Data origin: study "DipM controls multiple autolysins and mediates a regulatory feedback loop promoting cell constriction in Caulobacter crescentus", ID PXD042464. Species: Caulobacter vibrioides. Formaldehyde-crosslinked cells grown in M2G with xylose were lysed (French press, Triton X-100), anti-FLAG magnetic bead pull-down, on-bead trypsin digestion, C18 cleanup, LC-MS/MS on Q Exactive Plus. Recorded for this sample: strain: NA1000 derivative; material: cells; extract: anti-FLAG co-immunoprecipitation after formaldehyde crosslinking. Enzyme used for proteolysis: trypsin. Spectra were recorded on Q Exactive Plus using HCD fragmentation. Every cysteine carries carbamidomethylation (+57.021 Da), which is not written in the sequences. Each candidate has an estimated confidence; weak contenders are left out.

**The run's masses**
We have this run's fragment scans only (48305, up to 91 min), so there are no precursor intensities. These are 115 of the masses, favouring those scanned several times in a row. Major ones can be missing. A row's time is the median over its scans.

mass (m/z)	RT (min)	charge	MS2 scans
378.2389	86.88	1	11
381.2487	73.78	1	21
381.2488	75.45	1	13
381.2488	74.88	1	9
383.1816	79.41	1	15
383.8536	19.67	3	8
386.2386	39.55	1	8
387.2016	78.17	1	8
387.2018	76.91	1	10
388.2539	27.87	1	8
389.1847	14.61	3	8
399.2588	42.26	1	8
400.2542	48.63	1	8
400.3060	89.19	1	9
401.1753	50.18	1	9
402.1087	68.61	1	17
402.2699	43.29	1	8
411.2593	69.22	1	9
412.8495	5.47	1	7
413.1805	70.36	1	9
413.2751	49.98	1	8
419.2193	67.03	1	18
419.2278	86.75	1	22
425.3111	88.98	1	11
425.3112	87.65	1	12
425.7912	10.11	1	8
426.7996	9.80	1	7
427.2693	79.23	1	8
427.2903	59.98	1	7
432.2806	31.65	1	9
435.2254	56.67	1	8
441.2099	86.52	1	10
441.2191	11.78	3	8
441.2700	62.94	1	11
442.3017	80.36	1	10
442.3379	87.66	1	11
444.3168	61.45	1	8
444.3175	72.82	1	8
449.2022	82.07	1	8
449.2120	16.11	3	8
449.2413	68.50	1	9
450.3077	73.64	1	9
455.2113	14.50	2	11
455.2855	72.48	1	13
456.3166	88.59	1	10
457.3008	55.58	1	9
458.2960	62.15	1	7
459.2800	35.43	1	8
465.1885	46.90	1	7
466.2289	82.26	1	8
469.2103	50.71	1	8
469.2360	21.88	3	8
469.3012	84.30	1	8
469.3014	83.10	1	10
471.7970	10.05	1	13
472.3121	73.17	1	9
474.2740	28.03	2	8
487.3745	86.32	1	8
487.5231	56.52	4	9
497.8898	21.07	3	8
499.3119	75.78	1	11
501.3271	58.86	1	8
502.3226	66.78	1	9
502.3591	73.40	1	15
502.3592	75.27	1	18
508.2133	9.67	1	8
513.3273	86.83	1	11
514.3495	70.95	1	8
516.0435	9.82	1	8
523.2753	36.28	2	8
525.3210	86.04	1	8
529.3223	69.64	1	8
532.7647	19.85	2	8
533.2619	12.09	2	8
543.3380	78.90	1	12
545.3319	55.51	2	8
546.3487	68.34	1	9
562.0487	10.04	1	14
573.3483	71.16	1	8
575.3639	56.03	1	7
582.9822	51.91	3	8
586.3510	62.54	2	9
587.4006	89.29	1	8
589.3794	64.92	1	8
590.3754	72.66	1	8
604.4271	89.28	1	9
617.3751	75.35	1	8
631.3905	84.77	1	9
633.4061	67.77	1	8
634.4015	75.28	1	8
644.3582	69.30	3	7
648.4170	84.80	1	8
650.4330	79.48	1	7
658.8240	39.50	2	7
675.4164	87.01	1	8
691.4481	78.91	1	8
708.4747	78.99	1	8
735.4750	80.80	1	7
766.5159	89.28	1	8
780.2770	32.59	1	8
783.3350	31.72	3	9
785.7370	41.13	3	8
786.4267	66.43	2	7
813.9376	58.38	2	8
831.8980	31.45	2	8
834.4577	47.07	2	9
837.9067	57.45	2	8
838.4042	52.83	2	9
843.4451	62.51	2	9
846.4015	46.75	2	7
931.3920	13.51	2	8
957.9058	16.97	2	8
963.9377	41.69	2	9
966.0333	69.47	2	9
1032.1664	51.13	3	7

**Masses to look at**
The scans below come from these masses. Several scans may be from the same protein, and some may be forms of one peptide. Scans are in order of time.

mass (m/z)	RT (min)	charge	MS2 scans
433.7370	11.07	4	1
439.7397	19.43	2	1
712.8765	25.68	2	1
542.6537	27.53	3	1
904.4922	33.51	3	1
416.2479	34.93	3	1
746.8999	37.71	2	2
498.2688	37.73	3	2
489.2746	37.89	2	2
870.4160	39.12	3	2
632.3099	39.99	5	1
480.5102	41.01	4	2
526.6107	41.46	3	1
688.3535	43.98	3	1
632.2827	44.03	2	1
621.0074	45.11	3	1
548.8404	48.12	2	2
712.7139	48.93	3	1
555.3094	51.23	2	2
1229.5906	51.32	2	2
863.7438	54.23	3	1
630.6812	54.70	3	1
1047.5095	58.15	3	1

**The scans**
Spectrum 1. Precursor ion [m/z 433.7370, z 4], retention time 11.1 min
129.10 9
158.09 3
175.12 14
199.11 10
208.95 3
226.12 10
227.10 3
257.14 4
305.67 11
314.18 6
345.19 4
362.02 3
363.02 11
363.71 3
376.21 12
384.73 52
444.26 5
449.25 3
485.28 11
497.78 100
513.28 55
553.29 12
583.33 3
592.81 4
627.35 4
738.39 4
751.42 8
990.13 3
Ion assignments:
ion	m/z
y1	175.12
y4	444.26
y7 2+	384.73
y8 2+	449.25
y9 2+	497.78
b3	345.19
b5	513.28
b5 2+	257.14
b6 2+	305.67
b7	738.39
y1-NH3	158.09
y5-NH3	583.33
y7-NH3	751.42
y7-NH3 2+	376.21
y10-NH3 2+	553.29
a5	485.28
internal PT	199.11
internal PQ	226.12
internal PE	227.10
ID: TSRPAPQPEPARPTAR
Confidence in the match: 99%
Could also be: none found

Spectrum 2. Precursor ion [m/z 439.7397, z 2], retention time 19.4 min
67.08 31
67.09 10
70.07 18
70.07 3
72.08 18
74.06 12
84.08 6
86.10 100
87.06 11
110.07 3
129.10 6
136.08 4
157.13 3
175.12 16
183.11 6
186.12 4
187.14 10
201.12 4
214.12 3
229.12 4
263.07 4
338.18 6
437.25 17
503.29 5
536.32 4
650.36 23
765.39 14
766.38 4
Ion assignments:
ion	m/z
y1	175.12
y5	650.36
y6	765.39
b2	229.12
a2	201.12
V immonium	72.08
T immonium	74.06
L/I immonium	86.10
ID: IDQTFVR
Confidence in the match: 45%
Could also be: none found

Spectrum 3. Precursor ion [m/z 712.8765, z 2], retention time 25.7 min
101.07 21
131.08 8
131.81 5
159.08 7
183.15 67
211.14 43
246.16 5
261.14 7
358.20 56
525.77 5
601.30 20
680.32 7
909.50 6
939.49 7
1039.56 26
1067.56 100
Ion assignments:
ion	m/z
y2	261.14
y3	358.20
b2	159.08
b6	601.30
b9	939.49
b10	1067.56
b10-NH3 2+	525.77
a2	131.08
a10	1039.56
internal PI-CO	183.15
internal PI	211.14
Q immonium	101.07
ID: SAQSARPQLQPIE
Confidence in the match: 90%
Could also be: none found

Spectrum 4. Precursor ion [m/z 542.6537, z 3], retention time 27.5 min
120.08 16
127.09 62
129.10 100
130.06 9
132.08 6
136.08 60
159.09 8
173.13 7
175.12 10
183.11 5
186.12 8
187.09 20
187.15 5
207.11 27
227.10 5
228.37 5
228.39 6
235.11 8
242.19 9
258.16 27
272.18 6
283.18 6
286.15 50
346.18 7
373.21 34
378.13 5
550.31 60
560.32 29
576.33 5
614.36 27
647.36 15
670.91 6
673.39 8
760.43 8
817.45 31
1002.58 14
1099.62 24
Ion assignments:
ion	m/z
y1	175.12
y3	346.18
y5	560.32
y6	673.39
y7	760.43
y8	817.45
y10	1002.58
y11	1099.62
y11 2+	550.31
y12 2+	614.36
y13 2+	670.91
b2	286.15
a2	258.16
internal GK	186.12
internal IK	242.19
internal KPG	283.18
W immonium	159.09
ID: VWIKPGKGSITINGR
Confidence in the match: 99%
Could also be: none found

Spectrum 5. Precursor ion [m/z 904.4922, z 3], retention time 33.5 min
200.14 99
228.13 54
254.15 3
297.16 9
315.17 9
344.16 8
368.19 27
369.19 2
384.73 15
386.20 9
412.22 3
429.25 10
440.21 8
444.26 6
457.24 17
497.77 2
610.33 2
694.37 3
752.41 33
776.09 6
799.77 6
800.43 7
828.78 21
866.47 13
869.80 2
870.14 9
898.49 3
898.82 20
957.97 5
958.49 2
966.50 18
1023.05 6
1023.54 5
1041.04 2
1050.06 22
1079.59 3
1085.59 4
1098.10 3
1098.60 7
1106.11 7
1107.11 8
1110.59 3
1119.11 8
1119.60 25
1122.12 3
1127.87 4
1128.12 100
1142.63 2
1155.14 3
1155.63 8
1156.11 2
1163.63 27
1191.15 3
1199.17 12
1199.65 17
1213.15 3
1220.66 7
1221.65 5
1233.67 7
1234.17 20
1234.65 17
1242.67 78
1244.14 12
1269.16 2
Compared with scan 1, the neutral mass is about 979.54 Da heavier. Shared peaks include that scan's y4, y7 2+ and y9 2+.
Ion assignments:
ion	m/z
y4	444.26
y7 2+	384.73
y9 2+	497.77
y11 2+	610.33
y13 2+	694.37
y16 2+	866.47
y18 2+	966.50
y19 2+	1023.05
y20 2+	1079.59
y21 2+	1128.12
y22 2+	1163.63
y23 2+	1199.17
y23 3+	799.77
y24 2+	1242.67
y24 3+	828.78
b2	228.13
b3	315.17
b4	386.20
b5	457.24
b24 2+	1233.67
b25 2+	1269.16
y21-H2O 2+	1119.11
y21-NH3 2+	1119.60
y22-NH3 2+	1155.14
y24-NH3 2+	1234.17
b3-H2O	297.16
b4-H2O	368.19
b5-NH3	440.21
a2	200.14
a5	429.25
p-H2O 3+	898.49
p-NH3 3+	898.82
y22-NH3 2+ isotope	1155.63
ID: NISAAPLIAETSRPAPQPEPARPTAR
Confidence in the match: 99%
Could also be: none found

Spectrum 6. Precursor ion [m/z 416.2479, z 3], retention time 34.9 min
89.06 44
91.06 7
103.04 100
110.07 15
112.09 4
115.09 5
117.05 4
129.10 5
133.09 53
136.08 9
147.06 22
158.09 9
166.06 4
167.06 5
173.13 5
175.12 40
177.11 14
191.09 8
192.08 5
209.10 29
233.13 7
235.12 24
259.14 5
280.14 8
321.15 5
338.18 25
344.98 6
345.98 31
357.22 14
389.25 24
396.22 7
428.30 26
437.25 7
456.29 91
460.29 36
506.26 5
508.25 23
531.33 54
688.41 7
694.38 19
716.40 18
Ion assignments:
ion	m/z
y1	175.12
y3	389.25
y4	460.29
y5	531.33
y6	694.38
y7 2+	396.22
b3	357.22
b4	456.29
b6	716.40
y1-NH3	158.09
y2-NH3	259.14
y8-NH3 2+	437.25
a4	428.30
R-NH3 immonium	112.09
Y immonium	136.08
ID: RLSVPYAALTR
Confidence in the match: 99%
Could also be: none found

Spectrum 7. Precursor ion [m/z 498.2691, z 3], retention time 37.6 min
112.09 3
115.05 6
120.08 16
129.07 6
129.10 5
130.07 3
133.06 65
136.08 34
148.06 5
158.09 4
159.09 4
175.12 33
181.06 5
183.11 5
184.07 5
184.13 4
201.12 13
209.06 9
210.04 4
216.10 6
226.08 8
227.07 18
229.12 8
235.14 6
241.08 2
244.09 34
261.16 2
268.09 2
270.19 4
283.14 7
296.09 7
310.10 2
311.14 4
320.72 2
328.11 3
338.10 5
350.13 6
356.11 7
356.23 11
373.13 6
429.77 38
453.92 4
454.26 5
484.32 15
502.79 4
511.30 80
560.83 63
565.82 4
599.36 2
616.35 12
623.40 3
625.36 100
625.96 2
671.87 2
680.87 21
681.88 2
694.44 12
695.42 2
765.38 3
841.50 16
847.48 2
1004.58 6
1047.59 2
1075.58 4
Ion assignments:
ion	m/z
y1	175.12
y4	484.32
y5 2+	320.72
y6 2+	356.23
y7 2+	429.77
y8 2+	511.30
y9 2+	560.83
y10 2+	625.36
b2	244.09
b3	373.13
y1-NH3	158.09
y2-H2O	270.19
y5-NH3	623.40
y6-NH3	694.44
y7-NH3	841.50
y8-NH3 2+	502.79
y10-H2O 2+	616.35
y11-NH3 2+	680.87
b2-H2O	226.08
b2-NH3	227.07
b3-NH3	356.11
a2	216.10
internal EV-CO	201.12
internal EV	229.12
internal YF-CO	283.14
internal YF	311.14
R-NH3 immonium	112.09
F immonium	120.08
Y immonium	136.08
ID: DQEVYFARPVLR
Confidence in the match: 99%
Could also be: none found

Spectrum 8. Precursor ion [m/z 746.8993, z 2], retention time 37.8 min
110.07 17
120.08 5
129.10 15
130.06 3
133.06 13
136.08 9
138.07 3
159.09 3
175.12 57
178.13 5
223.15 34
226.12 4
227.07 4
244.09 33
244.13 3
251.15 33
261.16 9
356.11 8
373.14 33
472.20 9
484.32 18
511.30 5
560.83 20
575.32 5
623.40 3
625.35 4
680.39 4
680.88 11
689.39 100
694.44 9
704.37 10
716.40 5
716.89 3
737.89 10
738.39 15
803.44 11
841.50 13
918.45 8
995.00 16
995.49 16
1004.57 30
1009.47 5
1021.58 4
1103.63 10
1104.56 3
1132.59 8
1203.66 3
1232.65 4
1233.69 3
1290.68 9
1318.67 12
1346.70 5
Same neutral mass as scan 7, in a different charge state and at about the same time. The peaks in common include that scan's b2, b3, y1, y4, y8 2+, y9 2+ and y10 2+.
Ion assignments:
ion	m/z
y1	175.12
y4	484.32
y8	1021.58
y8 2+	511.30
y9 2+	560.83
y10 2+	625.35
y11 2+	689.39
b2	244.09
b3	373.14
b4	472.20
b8	1009.47
b11	1318.67
y5-NH3	623.40
y6-NH3	694.44
y7-NH3	841.50
y8-NH3	1004.57
y9-NH3	1103.63
y11-H2O 2+	680.39
y11-NH3 2+	680.88
b2-NH3	227.07
b3-NH3	356.11
a11	1290.68
p-H2O 2+	737.89
p-NH3 2+	738.39
F immonium	120.08
Y immonium	136.08
ID: DQEVYFARPVLR
Confidence in the match: 99%
Could also be: none found

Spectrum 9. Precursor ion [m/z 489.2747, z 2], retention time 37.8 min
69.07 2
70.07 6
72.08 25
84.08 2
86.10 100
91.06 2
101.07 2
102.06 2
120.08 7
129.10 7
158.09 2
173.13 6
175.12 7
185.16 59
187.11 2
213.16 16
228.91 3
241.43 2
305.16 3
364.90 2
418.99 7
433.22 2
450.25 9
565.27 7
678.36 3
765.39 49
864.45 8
Ion assignments:
ion	m/z
y1	175.12
y3	450.25
y4	565.27
y5	678.36
y6	765.39
y7	864.45
b2	213.16
y1-NH3	158.09
y2-NH3	305.16
y3-NH3	433.22
a2	185.16
internal VS	187.11
V immonium	72.08
L/I immonium	86.10
Q immonium	101.07
F immonium	120.08
ID: IVSLDQFR
Confidence in the match: 99%
Could also be: none found

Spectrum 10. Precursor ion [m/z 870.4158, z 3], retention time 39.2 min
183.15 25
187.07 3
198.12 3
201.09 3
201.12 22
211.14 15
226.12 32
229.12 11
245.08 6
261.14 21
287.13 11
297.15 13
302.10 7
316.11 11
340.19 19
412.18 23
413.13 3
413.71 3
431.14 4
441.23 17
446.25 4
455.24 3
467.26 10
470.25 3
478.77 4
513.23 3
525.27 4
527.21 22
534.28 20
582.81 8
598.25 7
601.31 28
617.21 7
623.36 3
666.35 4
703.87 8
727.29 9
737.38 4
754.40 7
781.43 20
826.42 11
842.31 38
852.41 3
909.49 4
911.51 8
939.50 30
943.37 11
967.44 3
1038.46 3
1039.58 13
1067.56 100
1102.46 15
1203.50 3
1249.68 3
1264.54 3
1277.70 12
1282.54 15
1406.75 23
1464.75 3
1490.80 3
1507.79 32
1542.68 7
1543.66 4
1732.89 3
Compared with scan 3, this peptide measures about 1184.49 Da heavier. Recurring here: scan 3's b6, b9, b10 and y2. Shifted by that mass: scan 3's y3 to 1542.68 (y14 here).
Ion assignments:
ion	m/z
y2	261.14
y10	1102.46
y11	1203.50
y14	1542.68
b3	287.13
b6	601.31
b8	826.42
b8 2+	413.71
b9	939.50
b9 2+	470.25
b10	1067.56
b10 2+	534.28
b11 2+	582.81
b12	1277.70
b13	1406.75
b13 2+	703.87
b14	1507.79
b14 2+	754.40
b16	1732.89
b10-H2O 2+	525.27
a9	911.51
internal PI-CO	183.15
internal AD	187.07
internal PQ-CO	198.12
internal AE	201.09
internal DL-CO	201.12
internal PI	211.14
internal PQ	226.12
internal DL	229.12
internal ED	245.08
internal PQA	297.15
internal ADD	302.10
internal DAE	316.11
internal PIE	340.19
internal PQAD	412.18
internal DDAE	431.14
internal PIET	441.23
internal PQLQ	467.26
internal PQADD	527.21
internal PQADDA	598.25
internal PIETPQ	666.35
ID: SAQSARPQLQPIETPQADDAEDLE
Confidence in the match: 90%
Could also be: none found

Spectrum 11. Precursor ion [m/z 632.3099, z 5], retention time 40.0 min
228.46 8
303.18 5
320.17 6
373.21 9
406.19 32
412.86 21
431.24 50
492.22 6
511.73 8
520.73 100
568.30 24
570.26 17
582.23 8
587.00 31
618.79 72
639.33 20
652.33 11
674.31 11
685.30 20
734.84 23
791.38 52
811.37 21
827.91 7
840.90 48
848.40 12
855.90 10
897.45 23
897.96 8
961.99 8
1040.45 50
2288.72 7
Ion assignments:
ion	m/z
y2	303.18
y4	431.24
y5	568.30
y6	639.33
y6 2+	320.17
y8	811.37
y8 2+	406.19
y10 2+	492.22
y11	1040.45
y11 2+	520.73
y12 2+	570.26
y13 2+	618.79
y13 3+	412.86
b13 2+	652.33
b15 2+	791.38
b16 2+	840.90
b17 2+	897.45
y11-H2O 2+	511.73
y14-NH3 2+	674.31
ID: IVAFGHVGDGNVHYDVLQPVGGDGDAHGAQR
Confidence in the match: 90%
Could also be: none found

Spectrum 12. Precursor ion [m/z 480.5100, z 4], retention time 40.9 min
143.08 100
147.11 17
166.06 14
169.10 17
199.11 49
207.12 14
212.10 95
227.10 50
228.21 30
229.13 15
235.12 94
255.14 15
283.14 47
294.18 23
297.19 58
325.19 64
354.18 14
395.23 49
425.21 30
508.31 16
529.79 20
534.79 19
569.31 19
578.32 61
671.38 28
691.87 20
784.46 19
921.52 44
Ion assignments:
ion	m/z
y1	147.11
y2	294.18
y3	395.23
y4	508.31
y5	671.38
y6	784.46
y7	921.52
y8 2+	529.79
y9 2+	578.32
b2	143.08
b6	425.21
internal AP	169.10
internal PE-CO	199.11
internal PH-CO	207.12
internal PGG	212.10
internal PE	227.10
internal PH	235.12
internal APGG	283.14
internal PGGL	325.19
ID: AAAPGGLPEPHHLYITFK
Confidence in the match: 99%
Could also be: none found

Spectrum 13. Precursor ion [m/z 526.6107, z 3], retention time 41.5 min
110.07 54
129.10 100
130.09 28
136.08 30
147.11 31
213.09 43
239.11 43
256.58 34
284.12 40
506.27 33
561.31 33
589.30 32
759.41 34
Ion assignments:
ion	m/z
y1	147.11
y7	759.41
b2	239.11
b5	506.27
y1-H2O	129.10
y1-NH3	130.09
b6-H2O	589.30
internal PD	213.09
internal PDA	284.12
H immonium	110.07
ID: HTGPLTPDAAEDLLK
Confidence in the match: 90%
Could also be: none found

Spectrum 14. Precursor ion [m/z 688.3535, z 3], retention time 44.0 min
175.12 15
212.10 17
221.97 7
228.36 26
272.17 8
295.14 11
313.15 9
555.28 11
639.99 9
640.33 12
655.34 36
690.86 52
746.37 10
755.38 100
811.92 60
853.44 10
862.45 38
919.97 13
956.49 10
Ion assignments:
ion	m/z
y1	175.12
y5	555.28
y12 2+	655.34
y13 2+	690.86
y14 2+	755.38
y15 2+	811.92
y16 2+	862.45
y16-H2O 2+	853.44
b15-NH3 2+	746.37
internal PN	212.10
internal PNT-H2O	295.14
internal PNT	313.15
ID: AGPNTIEAAVAGNWRPPADR
Confidence in the match: 90%
Could also be: none found

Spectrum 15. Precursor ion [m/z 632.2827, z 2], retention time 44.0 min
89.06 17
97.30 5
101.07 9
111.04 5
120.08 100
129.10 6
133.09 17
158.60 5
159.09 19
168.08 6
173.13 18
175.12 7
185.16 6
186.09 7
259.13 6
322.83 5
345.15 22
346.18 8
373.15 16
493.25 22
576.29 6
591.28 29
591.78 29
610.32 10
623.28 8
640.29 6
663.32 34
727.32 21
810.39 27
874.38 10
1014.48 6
Ion assignments:
ion	m/z
y1	175.12
y4	346.18
y5	493.25
y6	640.29
y7	727.32
y8	874.38
b2	186.09
y8-CH4SO	810.39
y10-CH4SO	1014.48
b2-H2O	168.08
b4-NH3	373.15
a1	101.07
p-H2O 2+	623.28
F immonium	120.08
ID: QGGFFSM[Oxidation]FGGGR
Confidence in the match: 99%
Could also be: none found

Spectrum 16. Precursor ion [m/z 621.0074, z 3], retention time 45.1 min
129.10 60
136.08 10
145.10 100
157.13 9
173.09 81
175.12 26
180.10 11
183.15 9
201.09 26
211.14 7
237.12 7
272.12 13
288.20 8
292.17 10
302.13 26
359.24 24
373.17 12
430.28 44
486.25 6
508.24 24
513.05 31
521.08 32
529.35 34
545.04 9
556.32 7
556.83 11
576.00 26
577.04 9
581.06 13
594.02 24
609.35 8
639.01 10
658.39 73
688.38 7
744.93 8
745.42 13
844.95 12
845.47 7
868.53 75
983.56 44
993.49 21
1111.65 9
Ion assignments:
ion	m/z
y1	175.12
y2	288.20
y3	359.24
y4	430.28
y5	529.35
y6	658.39
y8	868.53
y9	983.56
y10	1111.65
y10 2+	556.32
y12 2+	688.38
y13 2+	744.93
b2	173.09
b3	302.13
b4	373.17
b5	486.25
b9	993.49
a2	145.10
internal PI-CO	183.15
internal AE	201.09
internal PI	211.14
internal AEA	272.12
internal YK	292.17
internal TYKD	508.24
Y immonium	136.08
ID: TAEALTYKDPIEVAALR
Confidence in the match: 99%
Could also be: none found

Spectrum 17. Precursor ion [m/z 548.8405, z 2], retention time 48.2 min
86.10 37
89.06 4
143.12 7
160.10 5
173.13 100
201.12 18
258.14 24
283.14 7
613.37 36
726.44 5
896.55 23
Ion assignments:
ion	m/z
y6	613.37
y7	726.44
y9	896.55
b2	201.12
b3	258.14
a2	173.13
internal PNA	283.14
L/I immonium	86.10
ID: SIGLLPNALAK
Confidence in the match: 90%
Could also be: none found

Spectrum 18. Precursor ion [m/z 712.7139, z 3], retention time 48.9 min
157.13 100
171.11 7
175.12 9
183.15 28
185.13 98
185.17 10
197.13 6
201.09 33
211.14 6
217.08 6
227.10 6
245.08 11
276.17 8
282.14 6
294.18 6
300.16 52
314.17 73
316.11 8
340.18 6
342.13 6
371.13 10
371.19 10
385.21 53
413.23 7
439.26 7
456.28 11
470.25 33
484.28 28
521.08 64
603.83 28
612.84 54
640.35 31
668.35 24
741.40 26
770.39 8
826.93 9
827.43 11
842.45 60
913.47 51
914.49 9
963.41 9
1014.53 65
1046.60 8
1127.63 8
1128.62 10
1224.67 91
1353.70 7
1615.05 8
Ion assignments:
ion	m/z
y1	175.12
y2	276.17
y4	470.25
y6	640.35
y7	741.40
y8	842.45
y10	1014.53
y11	1127.63
y12	1224.67
y12 2+	612.84
y13	1353.70
y15 2+	770.39
y16 2+	826.93
b2	185.13
b3	314.17
b4	385.21
b5	484.28
y12-H2O 2+	603.83
y13-H2O 2+	668.35
a2	157.13
a5	456.28
internal AV	171.11
internal PL-CO	183.15
internal EA	201.09
internal PL	211.14
internal DE-CO	217.08
internal EP	227.10
internal DE	245.08
internal EAV	300.16
internal ADE	316.11
internal DEP	342.13
y16 2+ isotope	827.43
y11 isotope	1128.62
ID: ALEAVLADEPLTATTGIGHTR
Confidence in the match: 99%
Could also be: none found

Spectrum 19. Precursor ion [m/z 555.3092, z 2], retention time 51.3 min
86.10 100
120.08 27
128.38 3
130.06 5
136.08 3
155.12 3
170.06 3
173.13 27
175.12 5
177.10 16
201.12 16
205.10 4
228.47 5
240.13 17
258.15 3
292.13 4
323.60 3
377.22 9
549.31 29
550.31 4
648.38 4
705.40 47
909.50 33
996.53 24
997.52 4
Ion assignments:
ion	m/z
y1	175.12
y4	549.31
y5	648.38
y6	705.40
y8	909.50
y9	996.53
b2	201.12
b3	258.15
b3-H2O	240.13
a2	173.13
internal GF-CO	177.10
internal GF	205.10
internal SGF	292.13
L/I immonium	86.10
F immonium	120.08
ID: LSGFGVFQVR
Confidence in the match: 99%
Could also be: none found

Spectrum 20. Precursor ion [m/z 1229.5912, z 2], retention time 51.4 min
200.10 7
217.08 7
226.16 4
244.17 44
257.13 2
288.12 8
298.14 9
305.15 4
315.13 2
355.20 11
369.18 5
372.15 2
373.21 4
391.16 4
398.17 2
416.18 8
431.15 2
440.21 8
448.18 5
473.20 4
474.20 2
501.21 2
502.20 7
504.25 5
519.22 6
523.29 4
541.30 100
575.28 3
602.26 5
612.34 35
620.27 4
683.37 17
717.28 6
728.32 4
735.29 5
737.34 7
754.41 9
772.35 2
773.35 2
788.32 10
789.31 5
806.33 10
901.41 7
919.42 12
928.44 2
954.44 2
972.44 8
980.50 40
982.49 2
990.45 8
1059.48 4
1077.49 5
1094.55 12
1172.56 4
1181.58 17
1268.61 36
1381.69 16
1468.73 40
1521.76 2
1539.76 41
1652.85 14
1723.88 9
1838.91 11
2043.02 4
Ion assignments:
ion	m/z
y2	244.17
y3	373.21
y5	541.30
y6	612.34
y7	683.37
y8	754.41
y10	980.50
y11	1094.55
y12	1181.58
y13	1268.61
y14	1381.69
y15	1468.73
y16	1539.76
y17	1652.85
y18	1723.88
y19	1838.91
y21	2043.02
b2	217.08
b3	288.12
b4	416.18
b6	620.27
b7	735.29
b8	806.33
b9	919.42
b10	990.45
y2-H2O	226.16
y3-H2O	355.20
y5-H2O	523.29
y16-H2O	1521.76
b4-H2O	398.17
b6-H2O	602.26
b7-H2O	717.28
b8-H2O	788.32
b9-H2O	901.41
b10-H2O	972.44
b11-H2O	1059.48
b12-H2O	1172.56
internal AQ	200.10
internal AQG	257.13
internal PEA	298.14
internal DAQ	315.13
internal PEAA	369.18
internal DAQG	372.15
internal GFDA	391.16
internal PEAAA	440.21
internal QGFD	448.18
ID: TDAQGFDALASLSSNPEAAAPAEPK
Confidence in the match: 99%
Could also be: none found

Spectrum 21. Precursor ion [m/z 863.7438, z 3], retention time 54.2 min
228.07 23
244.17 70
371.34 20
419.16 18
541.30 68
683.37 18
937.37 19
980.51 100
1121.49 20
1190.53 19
Relative to scan 20, the neutral mass is about 131.04 Da heavier. Recurring here: that scan's y2, y5, y7 and y10. Moved by the same mass: scan 20's b3 to 419.16 (b4 here), b8 to 937.37 (b9 here), b10 to 1121.49 (b11 here).
Ion assignments:
ion	m/z
y2	244.17
y5	541.30
y7	683.37
y10	980.51
b4	419.16
b9	937.37
b11	1121.49
b12-H2O	1190.53
ID: MTDAQGFDALASLSSNPEAAAPAEPK
Confidence in the match: 90%
Could also be: none found

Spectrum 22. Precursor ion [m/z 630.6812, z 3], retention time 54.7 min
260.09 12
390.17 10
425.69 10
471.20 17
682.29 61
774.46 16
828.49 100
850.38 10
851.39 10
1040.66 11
Ion assignments:
ion	m/z
y8	828.49
b4	471.20
b6	682.29
b7 2+	390.17
b8	850.38
b8 2+	425.69
ID: DHAFPNPAVLPSVVVTAR
Confidence in the match: 90%
Could also be: none found

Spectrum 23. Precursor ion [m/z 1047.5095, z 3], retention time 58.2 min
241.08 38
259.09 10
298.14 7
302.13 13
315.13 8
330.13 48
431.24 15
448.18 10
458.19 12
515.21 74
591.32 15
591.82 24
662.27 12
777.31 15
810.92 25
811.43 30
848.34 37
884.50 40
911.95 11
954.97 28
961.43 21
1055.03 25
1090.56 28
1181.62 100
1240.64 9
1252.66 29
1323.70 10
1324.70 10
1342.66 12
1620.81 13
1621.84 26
Ion assignments:
ion	m/z
y4	431.24
y8	884.50
y11	1181.62
y11 2+	591.32
y12	1252.66
y13	1323.70
y16	1620.81
y16 2+	810.92
y19 2+	954.97
y21 2+	1055.03
y22 2+	1090.56
b2	259.09
b3	330.13
b4	458.19
b5	515.21
b6	662.27
b7	777.31
b8	848.34
b9	961.43
b2-H2O	241.08
a3	302.13
internal DAQ	315.13
internal QGFD	448.18
y16 2+ isotope	811.43
y13 isotope	1324.70
ID: [Acetyl]-TDAQGFDALASLSSNPEAAAPAEPKIDAQGR
Confidence in the match: 99%
Could also be: none found

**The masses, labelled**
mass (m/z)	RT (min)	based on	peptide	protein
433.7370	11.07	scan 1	TSRPAPQPEPARPTAR	ftsZ
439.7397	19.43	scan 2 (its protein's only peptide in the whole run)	IDQTFVR (only a guess)	PAS-family GGDEF/EAL family protein (A0A0H3CCH8), if the peptide is right (rests on one peptide)
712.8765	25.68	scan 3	SAQSARPQLQPIE	ftsZ
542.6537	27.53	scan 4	VWIKPGKGSITINGR	rpsI
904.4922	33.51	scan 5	NISAAPLIAETSRPAPQPEPARPTAR	ftsZ
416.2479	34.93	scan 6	RLSVPYAALTR	sspB
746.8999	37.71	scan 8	DQEVYFARPVLR	rpsI
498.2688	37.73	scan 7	DQEVYFARPVLR	rpsI
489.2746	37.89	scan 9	IVSLDQFR	sspB
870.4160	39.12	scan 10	SAQSARPQLQPIETPQADDAEDLE	ftsZ
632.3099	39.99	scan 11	IVAFGHVGDGNVHYDVLQPVGGDGDAHGAQR	FAD/FMN-containing dehydrogenase (A0A0H3CD86)
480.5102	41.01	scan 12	AAAPGGLPEPHHLYITFK	sspB
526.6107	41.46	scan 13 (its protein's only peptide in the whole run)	HTGPLTPDAAEDLLK	Thiol:disulfide interchange protein tlpA (A0A0H3CED5) (rests on one peptide)
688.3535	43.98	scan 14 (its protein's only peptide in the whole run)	AGPNTIEAAVAGNWRPPADR	Methyltransferase (A0A0H3C9K3) (rests on one peptide)
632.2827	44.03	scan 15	QGGFFSM[Oxidation]FGGGR	ftsZ
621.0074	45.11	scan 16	TAEALTYKDPIEVAALR	FAD/FMN-containing dehydrogenase (A0A0H3CD86)
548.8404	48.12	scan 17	SIGLLPNALAK	Probable branched-chain-amino-acid aminotransferase (A0A0H3CAD9)
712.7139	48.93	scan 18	ALEAVLADEPLTATTGIGHTR	glmS
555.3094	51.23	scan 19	LSGFGVFQVR	ihfA
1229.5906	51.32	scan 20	TDAQGFDALASLSSNPEAAAPAEPK	rpsI
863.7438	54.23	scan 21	MTDAQGFDALASLSSNPEAAAPAEPK	rpsI
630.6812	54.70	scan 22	DHAFPNPAVLPSVVVTAR	Probable branched-chain-amino-acid aminotransferase (A0A0H3CAD9)
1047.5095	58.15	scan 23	[Acetyl]-TDAQGFDALASLSSNPEAAAPAEPKIDAQGR	rpsI

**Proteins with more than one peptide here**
- Scans 1, 3, 5, 10 and 15: 5 peptides of Cell division protein FtsZ (ftsZ, B8H080). These scans cover residues 335-360, 448-459 and 475-498 of its 508 residues.
- Scans 4, 7, 8, 20, 21 and 23: 5 peptides of Small ribosomal subunit protein uS9 (rpsI, B8H554). These scans cover residues 1-32 and 46-72 of its 157 residues.
- Scans 6, 9 and 12: 3 peptides of Adapter for ClpXP proteolysis of tmRNA-tagged proteins SspB (sspB, A0A0H3C8F2). These scans cover residues 32-49, 99-109 and 153-160 of its 162 residues.
- Scans 11 and 16: 2 peptides of FAD/FMN-containing dehydrogenase (CCNA_03500, A0A0H3CD86). These scans cover residues 376-406 and 435-451 of its 469 residues.
- Scans 17 and 22: 2 peptides of Probable branched-chain-amino-acid aminotransferase (CCNA_01818, A0A0H3CAD9). These scans cover residues 101-118 and 150-160 of its 287 residues.